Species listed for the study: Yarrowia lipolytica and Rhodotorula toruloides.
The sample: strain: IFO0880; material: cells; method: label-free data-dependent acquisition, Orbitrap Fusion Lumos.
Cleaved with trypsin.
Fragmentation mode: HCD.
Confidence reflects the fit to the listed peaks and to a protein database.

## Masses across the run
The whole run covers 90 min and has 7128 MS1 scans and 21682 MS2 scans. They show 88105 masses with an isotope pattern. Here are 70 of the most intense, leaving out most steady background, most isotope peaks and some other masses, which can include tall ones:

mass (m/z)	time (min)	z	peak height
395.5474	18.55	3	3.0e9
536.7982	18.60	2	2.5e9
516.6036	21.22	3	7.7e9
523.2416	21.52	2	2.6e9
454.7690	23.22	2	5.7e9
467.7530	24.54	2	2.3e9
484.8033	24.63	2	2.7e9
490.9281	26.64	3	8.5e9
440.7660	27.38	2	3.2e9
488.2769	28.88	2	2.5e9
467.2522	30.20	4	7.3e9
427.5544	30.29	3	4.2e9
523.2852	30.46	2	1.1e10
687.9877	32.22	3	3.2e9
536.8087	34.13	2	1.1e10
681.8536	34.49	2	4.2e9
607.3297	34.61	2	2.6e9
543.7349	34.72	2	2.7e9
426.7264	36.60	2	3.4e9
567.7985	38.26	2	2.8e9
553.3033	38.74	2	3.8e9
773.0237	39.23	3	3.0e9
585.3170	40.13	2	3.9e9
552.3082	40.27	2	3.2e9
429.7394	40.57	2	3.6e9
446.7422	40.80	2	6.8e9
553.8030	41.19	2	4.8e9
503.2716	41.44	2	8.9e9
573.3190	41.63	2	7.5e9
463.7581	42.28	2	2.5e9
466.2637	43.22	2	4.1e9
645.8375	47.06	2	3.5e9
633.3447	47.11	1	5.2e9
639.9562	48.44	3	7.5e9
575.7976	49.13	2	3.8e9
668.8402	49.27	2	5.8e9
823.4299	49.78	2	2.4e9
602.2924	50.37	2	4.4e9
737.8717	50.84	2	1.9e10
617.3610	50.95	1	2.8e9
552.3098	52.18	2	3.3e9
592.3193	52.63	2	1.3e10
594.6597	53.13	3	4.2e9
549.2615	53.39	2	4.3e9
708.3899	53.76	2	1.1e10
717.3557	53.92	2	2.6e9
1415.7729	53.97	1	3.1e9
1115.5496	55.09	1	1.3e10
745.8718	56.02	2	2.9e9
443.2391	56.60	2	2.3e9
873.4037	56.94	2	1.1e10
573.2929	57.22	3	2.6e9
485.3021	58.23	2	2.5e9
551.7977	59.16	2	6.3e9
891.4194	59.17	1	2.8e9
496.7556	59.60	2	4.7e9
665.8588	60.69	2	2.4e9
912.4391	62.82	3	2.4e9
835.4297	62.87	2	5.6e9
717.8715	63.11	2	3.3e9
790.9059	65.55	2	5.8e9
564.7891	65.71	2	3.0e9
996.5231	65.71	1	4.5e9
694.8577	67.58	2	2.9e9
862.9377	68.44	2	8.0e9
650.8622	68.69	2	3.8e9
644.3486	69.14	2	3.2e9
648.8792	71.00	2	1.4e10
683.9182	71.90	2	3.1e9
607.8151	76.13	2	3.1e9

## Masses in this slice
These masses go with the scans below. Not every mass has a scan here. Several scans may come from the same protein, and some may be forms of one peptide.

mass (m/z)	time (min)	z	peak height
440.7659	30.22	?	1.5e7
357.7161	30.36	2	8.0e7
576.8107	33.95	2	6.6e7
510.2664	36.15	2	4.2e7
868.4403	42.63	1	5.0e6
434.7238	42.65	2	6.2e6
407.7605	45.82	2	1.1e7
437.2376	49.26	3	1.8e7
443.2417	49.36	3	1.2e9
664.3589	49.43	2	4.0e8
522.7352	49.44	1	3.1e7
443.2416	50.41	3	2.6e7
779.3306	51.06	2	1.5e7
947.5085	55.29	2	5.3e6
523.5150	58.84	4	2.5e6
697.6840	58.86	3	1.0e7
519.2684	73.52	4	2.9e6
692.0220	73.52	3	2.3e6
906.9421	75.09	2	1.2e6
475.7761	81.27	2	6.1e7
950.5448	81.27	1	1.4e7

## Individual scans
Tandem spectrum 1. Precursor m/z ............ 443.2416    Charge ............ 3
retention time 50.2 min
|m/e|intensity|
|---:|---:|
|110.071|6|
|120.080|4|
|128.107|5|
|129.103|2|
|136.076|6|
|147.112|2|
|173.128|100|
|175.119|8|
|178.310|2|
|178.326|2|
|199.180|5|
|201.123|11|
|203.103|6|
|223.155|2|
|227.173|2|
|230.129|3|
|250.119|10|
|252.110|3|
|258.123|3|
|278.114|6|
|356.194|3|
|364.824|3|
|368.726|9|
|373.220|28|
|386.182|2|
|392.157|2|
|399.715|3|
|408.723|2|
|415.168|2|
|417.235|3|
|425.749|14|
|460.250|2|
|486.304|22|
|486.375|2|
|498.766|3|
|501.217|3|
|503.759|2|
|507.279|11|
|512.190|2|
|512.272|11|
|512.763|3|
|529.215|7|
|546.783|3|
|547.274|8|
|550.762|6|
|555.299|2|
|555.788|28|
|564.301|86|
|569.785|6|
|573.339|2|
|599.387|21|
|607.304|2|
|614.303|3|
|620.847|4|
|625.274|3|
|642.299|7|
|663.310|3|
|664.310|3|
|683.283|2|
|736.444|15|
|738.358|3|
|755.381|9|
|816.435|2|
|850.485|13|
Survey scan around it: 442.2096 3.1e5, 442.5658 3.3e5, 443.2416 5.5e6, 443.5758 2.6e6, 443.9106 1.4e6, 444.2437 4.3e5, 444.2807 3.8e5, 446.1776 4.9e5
Annotated peaks: 110.071 = imm(H), 136.076 = imm(Y), 173.128 = a2, 175.119 = y1, 199.180 = int. LL-CO, 201.123 = b2, 227.173 = int. LL, 250.119 = int. NY-CO, 252.110 = int. NH, 278.114 = int. NY, 356.194 = y3-NH3, 368.726 = y6++, 373.220 = y3, 392.157 = int. NYN, 417.235 = y7-NH3++, 425.749 = y7++, 486.304 = y4, 498.766 = y8-NH3++, 507.279 = y8++, 529.215 = int. NYNH, 555.299 = y9-H2O++, 555.788 = y9-NH3++, 564.301 = y9++, 599.387 = y5, 620.847 = y10++, 736.444 = y6, 850.485 = y7
Top hit: SINYNHLLPTR 0.99
Source protein: 60S ribosomal protein L27 (Rt10032_c04g2006, A0A511KC98)

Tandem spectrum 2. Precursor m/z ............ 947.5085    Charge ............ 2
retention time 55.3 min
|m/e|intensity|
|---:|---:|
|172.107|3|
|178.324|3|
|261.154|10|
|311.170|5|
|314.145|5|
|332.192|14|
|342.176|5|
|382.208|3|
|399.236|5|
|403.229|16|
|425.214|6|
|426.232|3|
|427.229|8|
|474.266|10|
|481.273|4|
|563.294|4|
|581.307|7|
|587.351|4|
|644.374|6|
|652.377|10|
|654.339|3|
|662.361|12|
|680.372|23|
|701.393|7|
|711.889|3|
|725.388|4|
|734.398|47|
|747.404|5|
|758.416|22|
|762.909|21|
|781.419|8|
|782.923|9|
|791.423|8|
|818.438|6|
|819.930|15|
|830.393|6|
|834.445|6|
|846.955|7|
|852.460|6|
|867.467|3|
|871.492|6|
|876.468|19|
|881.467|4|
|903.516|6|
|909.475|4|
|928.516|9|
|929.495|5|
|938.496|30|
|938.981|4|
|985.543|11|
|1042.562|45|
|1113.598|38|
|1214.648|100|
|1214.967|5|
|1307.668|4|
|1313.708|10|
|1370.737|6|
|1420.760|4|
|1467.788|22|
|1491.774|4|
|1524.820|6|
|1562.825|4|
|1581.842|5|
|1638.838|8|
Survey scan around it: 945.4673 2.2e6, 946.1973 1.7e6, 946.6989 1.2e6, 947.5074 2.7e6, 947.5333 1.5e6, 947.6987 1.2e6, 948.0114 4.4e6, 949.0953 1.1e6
Annotated peaks: 261.154 = y2, 311.170 = int. GPGV, 332.192 = y3, 399.236 = a6, 403.229 = y4, 426.232 = int. PGVTA, 427.229 = b6, 474.266 = y5, 563.294 = b8-H2O, 581.307 = b8, 587.351 = y6, 644.374 = y7, 652.377 = a9, 662.361 = b9-H2O, 680.372 = b9, 701.393 = y8, 725.388 = y18-H2O++, 734.398 = y18++, 758.416 = y9, 762.909 = y19++, 781.419 = b10, 791.423 = y20++, 819.930 = y21++, 834.445 = b11-H2O, 852.460 = b11, 867.467 = y22-H2O++, 871.492 = y10, 876.468 = y22++, 909.475 = b12, 928.516 = y11, 938.496 = p-H2O++, 985.543 = y12, 1042.562 = y13, 1113.598 = y14, 1214.648 = y15, 1307.668 = b18, 1313.708 = y16, 1370.737 = y17, 1420.760 = b19, 1467.788 = y18, 1491.774 = b20, 1524.820 = y19, 1562.825 = b21, 1581.842 = y20, 1638.838 = y21
Top hit: AALGGGPGVTAGGGLGGGLAAANK 0.99
Source protein: Serine/threonine-protein phosphatase 2A 56 kDa regulatory subunit (FGENESH: predicted gene_7.32, A0A0K3CKS0)

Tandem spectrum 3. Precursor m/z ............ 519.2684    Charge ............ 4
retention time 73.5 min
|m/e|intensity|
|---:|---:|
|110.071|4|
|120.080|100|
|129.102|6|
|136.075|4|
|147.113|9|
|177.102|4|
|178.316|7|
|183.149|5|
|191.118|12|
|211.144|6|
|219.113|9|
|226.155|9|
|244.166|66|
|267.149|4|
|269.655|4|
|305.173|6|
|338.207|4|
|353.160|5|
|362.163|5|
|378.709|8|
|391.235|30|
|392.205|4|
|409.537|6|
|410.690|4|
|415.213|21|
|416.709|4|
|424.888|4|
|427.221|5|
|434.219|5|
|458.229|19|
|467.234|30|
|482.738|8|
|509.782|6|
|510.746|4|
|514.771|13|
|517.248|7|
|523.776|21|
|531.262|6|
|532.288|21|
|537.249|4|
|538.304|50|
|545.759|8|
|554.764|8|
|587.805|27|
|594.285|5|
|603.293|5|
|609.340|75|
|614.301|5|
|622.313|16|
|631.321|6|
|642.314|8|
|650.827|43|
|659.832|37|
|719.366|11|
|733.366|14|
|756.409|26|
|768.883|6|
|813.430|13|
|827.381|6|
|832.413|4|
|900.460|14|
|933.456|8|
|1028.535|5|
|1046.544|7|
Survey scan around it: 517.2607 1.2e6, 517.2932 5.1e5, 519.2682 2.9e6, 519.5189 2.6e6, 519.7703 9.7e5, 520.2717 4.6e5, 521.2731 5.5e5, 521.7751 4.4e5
Annotated peaks: 110.071 = imm(H), 120.080 = imm(F), 129.102 = y1-H2O, 147.113 = y1, 183.149 = a2, 191.118 = int. FA-CO, 211.144 = b2, 219.113 = int. FA, 226.155 = y2-H2O, 244.166 = y2, 269.655 = y4++, 305.173 = y5++, 378.709 = y6++, 391.235 = y3, 392.205 = b10+++, 416.709 = b7++, 458.229 = b8-H2O++, 467.234 = b8++, 523.776 = b9++, 538.304 = y4, 587.805 = b10++, 609.340 = y5, 622.313 = b11-H2O++, 631.321 = b11++, 650.827 = b12-H2O++, 659.832 = b12++, 733.366 = b13++, 756.409 = y6, 768.883 = b14++, 813.430 = y7, 832.413 = b7, 900.460 = y8, 933.456 = b8, 1046.544 = b9
Top hit: LPHFEHATLQSGFAFFPK 0.99
Source protein: Coronin (FGENESH: predicted gene_3.247, A0A0K3CBL6)

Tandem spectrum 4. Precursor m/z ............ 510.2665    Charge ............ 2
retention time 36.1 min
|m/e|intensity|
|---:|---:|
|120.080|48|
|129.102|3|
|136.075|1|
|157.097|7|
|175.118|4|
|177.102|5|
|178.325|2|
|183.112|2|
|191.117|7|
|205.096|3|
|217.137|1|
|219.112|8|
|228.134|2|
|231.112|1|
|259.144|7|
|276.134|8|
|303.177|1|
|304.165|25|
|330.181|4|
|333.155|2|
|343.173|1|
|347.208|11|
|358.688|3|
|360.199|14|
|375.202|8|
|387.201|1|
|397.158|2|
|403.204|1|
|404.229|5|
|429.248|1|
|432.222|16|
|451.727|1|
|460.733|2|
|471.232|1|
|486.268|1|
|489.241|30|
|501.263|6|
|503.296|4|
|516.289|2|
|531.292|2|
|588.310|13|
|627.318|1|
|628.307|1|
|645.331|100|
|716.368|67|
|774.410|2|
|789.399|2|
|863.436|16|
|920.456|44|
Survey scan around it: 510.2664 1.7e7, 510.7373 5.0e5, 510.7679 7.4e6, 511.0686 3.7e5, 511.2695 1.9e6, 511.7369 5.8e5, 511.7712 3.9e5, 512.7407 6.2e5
Annotated peaks: 120.080 = imm(F), 129.102 = a2, 157.097 = b2, 175.118 = y1, 177.102 = int. GF-CO, 191.117 = int. FA-CO, 205.096 = int. GF, 219.112 = int. FA, 228.134 = int. AGV, 276.134 = int. GFA, 303.177 = y2, 304.165 = b3, 333.155 = int. GFAG, 343.173 = y3-NH3, 347.208 = a4, 358.688 = y7++, 360.199 = y3, 375.202 = b4, 404.229 = a5, 432.222 = b5, 451.727 = y9-H2O++, 460.733 = y9++, 471.232 = y4-H2O, 489.241 = y4, 501.263 = p-H2O++, 503.296 = a6, 531.292 = b6, 588.310 = y5, 627.318 = y6-H2O, 628.307 = y6-NH3, 645.331 = y6, 716.368 = y7, 863.436 = y8, 920.456 = y9
Top hit: VGFAGVEGQR 0.99
Source protein: Eukaryotic translation initiation factor 3 subunit L (FGENESH: predicted gene_7.194, A0A0K3CG87)

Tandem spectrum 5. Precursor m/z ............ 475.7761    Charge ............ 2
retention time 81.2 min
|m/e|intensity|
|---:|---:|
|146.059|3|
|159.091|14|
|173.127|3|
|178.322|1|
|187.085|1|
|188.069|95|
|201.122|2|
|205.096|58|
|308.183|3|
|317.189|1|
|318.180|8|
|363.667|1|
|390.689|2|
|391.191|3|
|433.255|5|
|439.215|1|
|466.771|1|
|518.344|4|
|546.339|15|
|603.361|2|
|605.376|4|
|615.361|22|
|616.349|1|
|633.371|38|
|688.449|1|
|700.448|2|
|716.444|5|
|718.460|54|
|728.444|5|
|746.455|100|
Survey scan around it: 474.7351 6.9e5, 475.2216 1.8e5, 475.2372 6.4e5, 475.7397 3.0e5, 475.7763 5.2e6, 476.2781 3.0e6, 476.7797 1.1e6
Annotated peaks: 159.091 = imm(W), 173.127 = int. IS-CO, 187.085 = y1-H2O, 201.122 = int. IS, 205.096 = y1, 308.183 = b5-H2O++, 317.189 = b5++, 318.180 = y2, 433.255 = b3, 466.771 = p-H2O++, 518.344 = a4, 546.339 = b4, 605.376 = a5, 615.361 = b5-H2O, 616.349 = b5-NH3, 633.371 = b5, 718.460 = a6, 728.444 = b6-H2O, 746.455 = b6
Top hit: RYLISLW 0.95
Source protein: Eukaryotic translation initiation factor 3 subunit L (FGENESH: predicted gene_7.194, A0A0K3CG87)

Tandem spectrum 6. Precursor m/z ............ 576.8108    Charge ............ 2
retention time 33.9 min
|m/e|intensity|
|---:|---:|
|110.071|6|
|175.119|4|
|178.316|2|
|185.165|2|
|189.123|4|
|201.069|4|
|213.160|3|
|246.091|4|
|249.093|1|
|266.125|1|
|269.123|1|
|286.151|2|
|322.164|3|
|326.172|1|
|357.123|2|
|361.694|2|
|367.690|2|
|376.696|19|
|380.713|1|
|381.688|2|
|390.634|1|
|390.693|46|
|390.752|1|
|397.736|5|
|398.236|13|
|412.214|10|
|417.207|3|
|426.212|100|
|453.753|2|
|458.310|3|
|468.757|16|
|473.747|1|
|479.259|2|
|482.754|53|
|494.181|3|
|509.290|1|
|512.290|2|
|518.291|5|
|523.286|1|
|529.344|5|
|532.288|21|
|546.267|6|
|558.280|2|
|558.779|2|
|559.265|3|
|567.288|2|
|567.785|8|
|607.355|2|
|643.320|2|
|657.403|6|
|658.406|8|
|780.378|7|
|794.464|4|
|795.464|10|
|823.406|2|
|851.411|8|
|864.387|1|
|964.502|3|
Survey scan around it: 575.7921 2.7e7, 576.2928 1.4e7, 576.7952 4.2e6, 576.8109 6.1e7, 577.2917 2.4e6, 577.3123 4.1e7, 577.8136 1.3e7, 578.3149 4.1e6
Annotated peaks: 110.071 = imm(H), 185.165 = int. IV-CO, 189.123 = y2, 213.160 = int. IV, 269.123 = b2-NH3, 286.151 = b2, 322.164 = b5++, 381.688 = b6-H2O++, 390.693 = b6++, 417.207 = b7-H2O++, 426.212 = b7++, 473.747 = b8-H2O++, 482.754 = b8++, 512.290 = y9++, 523.286 = b9-H2O++, 532.288 = b9++, 546.267 = b4, 607.355 = y6, 643.320 = b5, 780.378 = b6, 851.411 = b7, 964.502 = b8
Top hit: ERPYPHAIVA 0.99
Source protein: 60S ribosomal protein L27 (Rt10032_c04g2006, A0A511KC98)

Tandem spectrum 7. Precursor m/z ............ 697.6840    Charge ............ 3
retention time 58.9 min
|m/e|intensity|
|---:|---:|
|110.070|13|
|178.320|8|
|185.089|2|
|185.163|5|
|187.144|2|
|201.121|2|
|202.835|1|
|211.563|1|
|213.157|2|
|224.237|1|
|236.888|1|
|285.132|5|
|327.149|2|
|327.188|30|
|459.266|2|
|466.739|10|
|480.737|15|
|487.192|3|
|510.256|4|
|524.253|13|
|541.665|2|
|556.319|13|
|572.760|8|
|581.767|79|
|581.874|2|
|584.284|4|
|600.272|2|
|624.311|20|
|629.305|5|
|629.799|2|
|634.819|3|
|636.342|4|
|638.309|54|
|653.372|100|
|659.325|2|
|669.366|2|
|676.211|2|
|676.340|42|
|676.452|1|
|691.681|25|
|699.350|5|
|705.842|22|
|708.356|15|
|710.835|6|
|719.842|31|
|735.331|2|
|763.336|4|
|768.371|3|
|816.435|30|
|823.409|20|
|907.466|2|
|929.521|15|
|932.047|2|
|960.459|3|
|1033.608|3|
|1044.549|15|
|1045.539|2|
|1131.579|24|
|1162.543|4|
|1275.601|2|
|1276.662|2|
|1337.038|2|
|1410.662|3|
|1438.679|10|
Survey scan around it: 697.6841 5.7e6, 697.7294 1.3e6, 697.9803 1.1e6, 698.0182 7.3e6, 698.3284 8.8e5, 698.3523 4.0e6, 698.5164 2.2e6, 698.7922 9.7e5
Annotated peaks: 110.070 = imm(H), 285.132 = int. FH, 327.188 = y6++, 459.266 = y4, 480.737 = b7++, 487.192 = int. DFHS, 524.253 = b8++, 556.319 = y5, 572.760 = b9-H2O++, 581.767 = b9++, 629.305 = b10-H2O++, 629.799 = b10-NH3++, 634.819 = y11++, 636.342 = y6-NH3, 638.309 = b10++, 653.372 = y6, 676.340 = b5, 691.681 = p-H2O+++, 699.350 = y12-H2O++, 708.356 = y12++, 710.835 = b11-H2O++, 719.842 = b11++, 768.371 = b12++, 816.435 = y7, 823.409 = b6, 929.521 = y8, 960.459 = b7, 1044.549 = y9, 1131.579 = y10, 1275.601 = b10, 1438.679 = b11
Top hit: RQYLDFHSDLYPPVNAR 0.99
Source protein: Coronin (FGENESH: predicted gene_3.247, A0A0K3CBL6)

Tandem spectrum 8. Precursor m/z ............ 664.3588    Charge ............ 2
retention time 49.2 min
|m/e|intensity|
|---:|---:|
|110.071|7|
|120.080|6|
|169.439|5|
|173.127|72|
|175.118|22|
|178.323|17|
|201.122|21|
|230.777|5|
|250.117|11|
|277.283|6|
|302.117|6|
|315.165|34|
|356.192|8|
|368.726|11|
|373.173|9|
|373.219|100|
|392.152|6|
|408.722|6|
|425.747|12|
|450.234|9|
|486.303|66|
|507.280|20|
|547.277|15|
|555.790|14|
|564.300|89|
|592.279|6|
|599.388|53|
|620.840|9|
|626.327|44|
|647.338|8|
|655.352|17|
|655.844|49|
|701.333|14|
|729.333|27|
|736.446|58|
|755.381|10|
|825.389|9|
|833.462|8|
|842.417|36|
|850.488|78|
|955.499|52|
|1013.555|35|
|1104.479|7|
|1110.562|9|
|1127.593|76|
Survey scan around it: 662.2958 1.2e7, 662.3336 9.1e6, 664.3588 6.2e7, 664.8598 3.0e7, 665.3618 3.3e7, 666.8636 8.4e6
The same neutral mass as scan 1, at another charge. Shared peaks include scan 1's y5, y6, y6++, y7, y7++, y8++, y9++ and y10++.
Annotated peaks: 110.071 = imm(H), 173.127 = a2, 175.118 = y1, 201.122 = b2, 315.165 = b3, 356.192 = y3-NH3, 368.726 = y6++, 373.219 = y3, 425.747 = y7++, 486.303 = y4, 507.280 = y8++, 555.790 = y9-NH3++, 564.300 = y9++, 592.279 = b5, 599.388 = y5, 620.840 = y10++, 655.352 = p-H2O++, 655.844 = p-NH3++, 701.333 = a6, 729.333 = b6, 736.446 = y6, 825.389 = b7-NH3, 833.462 = y7-NH3, 842.417 = b7, 850.488 = y7, 955.499 = b8, 1013.555 = y8, 1110.562 = y9-NH3, 1127.593 = y9
Top hit: SINYNHLLPTR 0.99
Source protein: 60S ribosomal protein L27 (Rt10032_c04g2006, A0A511KC98)

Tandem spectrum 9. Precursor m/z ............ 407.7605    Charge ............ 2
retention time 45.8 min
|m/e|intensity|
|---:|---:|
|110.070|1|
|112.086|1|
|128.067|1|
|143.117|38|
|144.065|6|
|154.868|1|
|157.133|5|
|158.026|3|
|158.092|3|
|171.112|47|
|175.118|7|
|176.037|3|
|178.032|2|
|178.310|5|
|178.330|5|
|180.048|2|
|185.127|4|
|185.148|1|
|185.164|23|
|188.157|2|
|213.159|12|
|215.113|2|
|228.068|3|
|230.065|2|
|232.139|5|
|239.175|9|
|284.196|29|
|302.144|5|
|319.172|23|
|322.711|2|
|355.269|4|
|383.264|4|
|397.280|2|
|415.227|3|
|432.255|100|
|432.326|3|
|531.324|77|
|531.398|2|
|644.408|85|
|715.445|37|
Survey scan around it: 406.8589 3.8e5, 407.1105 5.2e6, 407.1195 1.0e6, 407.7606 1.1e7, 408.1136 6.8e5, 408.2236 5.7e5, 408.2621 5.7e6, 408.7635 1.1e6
Annotated peaks: 112.086 = imm(R-NH3), 143.117 = a2, 157.133 = int. AL-CO, 158.092 = y1-NH3, 171.112 = b2, 175.118 = y1, 185.127 = int. AL, 185.164 = int. LV-CO, 213.159 = int. LV, 215.113 = y2-NH3, 232.139 = y2, 284.196 = b3, 302.144 = y3-NH3, 319.172 = y3, 322.711 = y6++, 355.269 = a4, 383.264 = b4, 397.280 = int. ALVL, 415.227 = y4-NH3, 432.255 = y4, 531.324 = y5, 644.408 = y6, 715.445 = y7
Top hit: VALVLSGR 0.99
Source protein: 60S ribosomal protein L27 (Rt10032_c04g2006, A0A511KC98)

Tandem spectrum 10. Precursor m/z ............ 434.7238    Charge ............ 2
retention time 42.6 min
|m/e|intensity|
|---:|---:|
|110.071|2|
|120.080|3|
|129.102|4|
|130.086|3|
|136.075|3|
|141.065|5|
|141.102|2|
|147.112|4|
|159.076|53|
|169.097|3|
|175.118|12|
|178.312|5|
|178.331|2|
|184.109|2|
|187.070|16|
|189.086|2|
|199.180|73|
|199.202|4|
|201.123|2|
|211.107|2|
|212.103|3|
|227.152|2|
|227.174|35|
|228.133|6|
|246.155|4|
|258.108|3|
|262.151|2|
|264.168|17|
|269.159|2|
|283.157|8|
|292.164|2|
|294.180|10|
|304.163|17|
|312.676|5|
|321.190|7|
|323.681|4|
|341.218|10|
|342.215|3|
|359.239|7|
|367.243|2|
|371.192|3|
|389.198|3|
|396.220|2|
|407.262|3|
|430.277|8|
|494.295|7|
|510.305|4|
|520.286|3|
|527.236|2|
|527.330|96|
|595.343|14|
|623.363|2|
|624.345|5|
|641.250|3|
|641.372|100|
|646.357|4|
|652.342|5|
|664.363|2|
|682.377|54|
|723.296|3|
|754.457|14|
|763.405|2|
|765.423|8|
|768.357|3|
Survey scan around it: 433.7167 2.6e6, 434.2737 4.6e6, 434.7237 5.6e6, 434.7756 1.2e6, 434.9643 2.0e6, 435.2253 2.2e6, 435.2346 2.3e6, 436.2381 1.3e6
Annotated peaks: 120.080 = imm(F), 129.102 = y1-H2O, 130.086 = y1-NH3, 147.112 = y1, 159.076 = a2, 187.070 = b2, 294.180 = y2, 407.262 = y3, 494.295 = y4, 595.343 = y5, 664.363 = y6-H2O, 682.377 = y6
Top hit: DASTSLFK 0.95
Source protein: Coronin (FGENESH: predicted gene_3.247, A0A0K3CBL6)

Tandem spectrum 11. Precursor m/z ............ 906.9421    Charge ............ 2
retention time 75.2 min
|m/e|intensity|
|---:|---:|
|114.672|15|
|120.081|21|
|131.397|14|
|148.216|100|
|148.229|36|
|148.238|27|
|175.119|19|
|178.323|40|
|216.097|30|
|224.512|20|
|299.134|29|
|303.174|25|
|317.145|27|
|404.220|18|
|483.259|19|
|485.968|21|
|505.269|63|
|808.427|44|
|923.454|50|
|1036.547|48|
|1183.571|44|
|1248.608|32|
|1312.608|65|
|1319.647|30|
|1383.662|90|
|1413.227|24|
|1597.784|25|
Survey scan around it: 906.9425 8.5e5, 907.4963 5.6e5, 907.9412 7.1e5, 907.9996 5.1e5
Annotated peaks: 175.119 = y1, 216.097 = b2, 299.134 = b3-H2O, 303.174 = y2, 317.145 = b3, 404.220 = y3, 483.259 = b5-H2O, 505.269 = y4, 808.427 = y6, 923.454 = y7, 1036.547 = y8, 1183.571 = y9, 1248.608 = y10-CH4SO, 1312.608 = y10, 1319.647 = y11-CH4SO, 1383.662 = y11, 1597.784 = y13
Top hit: SQTLAEM(ox)LDW(kyn)ITTQR 0.90
Source protein: Serine/threonine-protein phosphatase 2A 56 kDa regulatory subunit (FGENESH: predicted gene_7.32, A0A0K3CKS0)

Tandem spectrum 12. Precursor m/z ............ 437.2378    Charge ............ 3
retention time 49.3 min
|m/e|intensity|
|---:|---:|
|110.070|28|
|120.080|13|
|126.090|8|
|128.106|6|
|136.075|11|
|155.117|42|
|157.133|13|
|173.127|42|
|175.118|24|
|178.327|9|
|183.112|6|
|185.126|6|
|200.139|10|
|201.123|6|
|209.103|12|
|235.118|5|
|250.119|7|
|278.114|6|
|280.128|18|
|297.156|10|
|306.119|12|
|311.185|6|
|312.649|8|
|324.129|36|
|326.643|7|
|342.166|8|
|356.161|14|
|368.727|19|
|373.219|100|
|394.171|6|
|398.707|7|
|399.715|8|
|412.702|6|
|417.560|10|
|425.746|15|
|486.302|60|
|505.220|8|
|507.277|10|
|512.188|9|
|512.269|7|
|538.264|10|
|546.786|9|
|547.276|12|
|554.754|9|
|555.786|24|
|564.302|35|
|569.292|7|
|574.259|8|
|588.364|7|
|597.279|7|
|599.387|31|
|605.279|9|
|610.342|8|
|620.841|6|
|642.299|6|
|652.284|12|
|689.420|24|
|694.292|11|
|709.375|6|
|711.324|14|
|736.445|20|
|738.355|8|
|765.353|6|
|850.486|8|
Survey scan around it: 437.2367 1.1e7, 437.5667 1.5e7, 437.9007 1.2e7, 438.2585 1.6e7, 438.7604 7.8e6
Relative to scan 1, this peptide measures about 18.01 Da lighter. The peaks in common include that scan's y5, y6, y6++, y7, y7++, y8++, y9++ and y10++. Moved by the same mass: scan 1's b2 to 183.112.
Annotated peaks: 110.070 = imm(H), 136.075 = imm(Y), 155.117 = a2, 175.118 = y1, 183.112 = b2, 250.119 = int. NY-CO, 278.114 = int. NY, 280.128 = b3-NH3, 297.156 = b3, 356.161 = b6++, 368.727 = y6++, 373.219 = y3, 412.702 = b7++, 425.746 = y7++, 486.302 = y4, 507.277 = y8++, 555.786 = y9-NH3++, 564.302 = y9++, 574.259 = b5, 599.387 = y5, 620.841 = y10++, 694.292 = b6-NH3, 711.324 = b6, 736.445 = y6, 850.486 = y7
Top hit: S(-h2o)INYNHLLPTR 0.90
Source protein: 60S ribosomal protein L27 (Rt10032_c04g2006, A0A511KC98)

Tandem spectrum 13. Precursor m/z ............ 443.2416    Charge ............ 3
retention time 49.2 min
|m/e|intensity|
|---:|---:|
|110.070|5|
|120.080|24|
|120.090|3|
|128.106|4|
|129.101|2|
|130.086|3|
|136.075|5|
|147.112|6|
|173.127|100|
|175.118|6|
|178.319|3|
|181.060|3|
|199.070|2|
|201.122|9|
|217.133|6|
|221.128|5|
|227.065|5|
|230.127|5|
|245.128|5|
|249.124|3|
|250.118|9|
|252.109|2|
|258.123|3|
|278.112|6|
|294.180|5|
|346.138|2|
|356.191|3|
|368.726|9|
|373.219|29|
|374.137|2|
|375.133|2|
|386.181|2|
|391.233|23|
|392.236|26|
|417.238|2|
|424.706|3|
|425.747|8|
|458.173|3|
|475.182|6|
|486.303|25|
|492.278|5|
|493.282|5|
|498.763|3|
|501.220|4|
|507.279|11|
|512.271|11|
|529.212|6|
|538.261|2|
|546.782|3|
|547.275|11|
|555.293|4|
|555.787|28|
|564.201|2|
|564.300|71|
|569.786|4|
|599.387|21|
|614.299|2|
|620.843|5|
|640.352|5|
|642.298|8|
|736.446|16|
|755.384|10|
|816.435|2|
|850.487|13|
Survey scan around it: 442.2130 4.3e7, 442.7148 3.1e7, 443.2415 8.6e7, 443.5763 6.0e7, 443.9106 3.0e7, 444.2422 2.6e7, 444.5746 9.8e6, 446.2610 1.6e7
Same precursor as scan 1. The peaks in common include that scan's y5, y6, y6++, y7, y7++, y8++, y9++ and y10++.
Annotated peaks: 110.070 = imm(H), 136.075 = imm(Y), 173.127 = a2, 175.118 = y1, 201.122 = b2, 250.118 = int. NY-CO, 252.109 = int. NH, 278.112 = int. NY, 356.191 = y3-NH3, 368.726 = y6++, 373.219 = y3, 417.238 = y7-NH3++, 425.747 = y7++, 486.303 = y4, 498.763 = y8-NH3++, 507.279 = y8++, 529.212 = int. NYNH, 555.293 = y9-H2O++, 555.787 = y9-NH3++, 564.300 = y9++, 599.387 = y5, 620.843 = y10++, 736.446 = y6, 850.487 = y7
Top hit: SINYNHLLPTR 0.99
Source protein: 60S ribosomal protein L27 (Rt10032_c04g2006, A0A511KC98)

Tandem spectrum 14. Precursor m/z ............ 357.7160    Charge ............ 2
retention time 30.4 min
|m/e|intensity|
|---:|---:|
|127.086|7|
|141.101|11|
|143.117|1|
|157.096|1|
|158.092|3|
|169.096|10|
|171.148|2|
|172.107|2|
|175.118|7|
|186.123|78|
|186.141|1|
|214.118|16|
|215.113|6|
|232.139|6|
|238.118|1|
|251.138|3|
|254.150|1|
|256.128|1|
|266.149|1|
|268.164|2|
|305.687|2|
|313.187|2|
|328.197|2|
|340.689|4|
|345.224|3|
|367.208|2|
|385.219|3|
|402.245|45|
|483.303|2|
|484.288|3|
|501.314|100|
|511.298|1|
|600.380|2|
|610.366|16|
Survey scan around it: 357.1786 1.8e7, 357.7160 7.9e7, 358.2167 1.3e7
Annotated peaks: 157.096 = int. VG, 158.092 = y1-NH3, 175.118 = y1, 186.123 = a2, 214.118 = b2, 215.113 = y2-NH3, 232.139 = y2, 313.187 = b3, 328.197 = y3-NH3, 345.224 = y3, 385.219 = y4-NH3, 402.245 = y4, 484.288 = y5-NH3, 501.314 = y5, 600.380 = y6
Top hit: NVVGLGR 0.99
Source protein: 40S ribosomal protein S17 (AAT19DRAFT_13224, A0A2T0ADX7)

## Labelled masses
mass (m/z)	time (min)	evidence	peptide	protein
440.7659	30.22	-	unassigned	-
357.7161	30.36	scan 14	NVVGLGR	40S ribosomal protein S17 (A0A2T0ADX7)
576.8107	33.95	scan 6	ERPYPHAIVA	60S ribosomal protein L27 (A0A511KC98)
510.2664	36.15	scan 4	VGFAGVEGQR	Eukaryotic translation initiation factor 3 subunit L (A0A0K3CG87)
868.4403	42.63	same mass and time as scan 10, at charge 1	DASTSLFK	Coronin (A0A0K3CBL6)
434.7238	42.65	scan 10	DASTSLFK	Coronin (A0A0K3CBL6)
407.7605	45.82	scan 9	VALVLSGR	60S ribosomal protein L27 (A0A511KC98)
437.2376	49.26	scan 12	S(-h2o)INYNHLLPTR	60S ribosomal protein L27 (A0A511KC98)
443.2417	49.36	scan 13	SINYNHLLPTR	60S ribosomal protein L27 (A0A511KC98)
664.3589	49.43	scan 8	SINYNHLLPTR	60S ribosomal protein L27 (A0A511KC98)
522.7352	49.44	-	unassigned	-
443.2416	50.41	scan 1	SINYNHLLPTR	60S ribosomal protein L27 (A0A511KC98)
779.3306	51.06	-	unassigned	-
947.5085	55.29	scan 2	AALGGGPGVTAGGGLGGGLAAANK	Serine/threonine-protein phosphatase 2A 56 kDa regulatory subunit (A0A0K3CKS0)
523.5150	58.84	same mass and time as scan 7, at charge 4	RQYLDFHSDLYPPVNAR	Coronin (A0A0K3CBL6)
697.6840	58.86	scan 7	RQYLDFHSDLYPPVNAR	Coronin (A0A0K3CBL6)
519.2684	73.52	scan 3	LPHFEHATLQSGFAFFPK	Coronin (A0A0K3CBL6)
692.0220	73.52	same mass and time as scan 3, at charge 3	LPHFEHATLQSGFAFFPK	Coronin (A0A0K3CBL6)
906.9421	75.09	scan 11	SQTLAEM(ox)LDW(kyn)ITTQR	Serine/threonine-protein phosphatase 2A 56 kDa regulatory subunit (A0A0K3CKS0)
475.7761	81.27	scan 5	RYLISLW	Eukaryotic translation initiation factor 3 subunit L (A0A0K3CG87)
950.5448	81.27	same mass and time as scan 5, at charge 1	RYLISLW	Eukaryotic translation initiation factor 3 subunit L (A0A0K3CG87)

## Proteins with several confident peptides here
- Scans 1, 6, 8, 9, 12 and 13: 3 peptides of 60S ribosomal protein L27 (Rt10032_c04g2006, A0A511KC98). These scans cover residues 10-17, 35-44 and 74-84 of its 136 residues.
- Scans 2 and 11: 2 peptides of Serine/threonine-protein phosphatase 2A 56 kDa regulatory subunit (FGENESH: predicted gene_7.32, A0A0K3CKS0). These scans cover residues 210-233 and 317-331 of its 859 residues.
- Scans 3, 7 and 10: 3 peptides of Coronin (FGENESH: predicted gene_3.247, A0A0K3CBL6). These scans cover residues 617-633, 1134-1151 and 1584-1591 of its 1709 residues.
- Scans 4 and 5: 2 peptides of Eukaryotic translation initiation factor 3 subunit L (FGENESH: predicted gene_7.194, A0A0K3CG87). These scans cover residues 63-69 and 578-587 of its 2115 residues.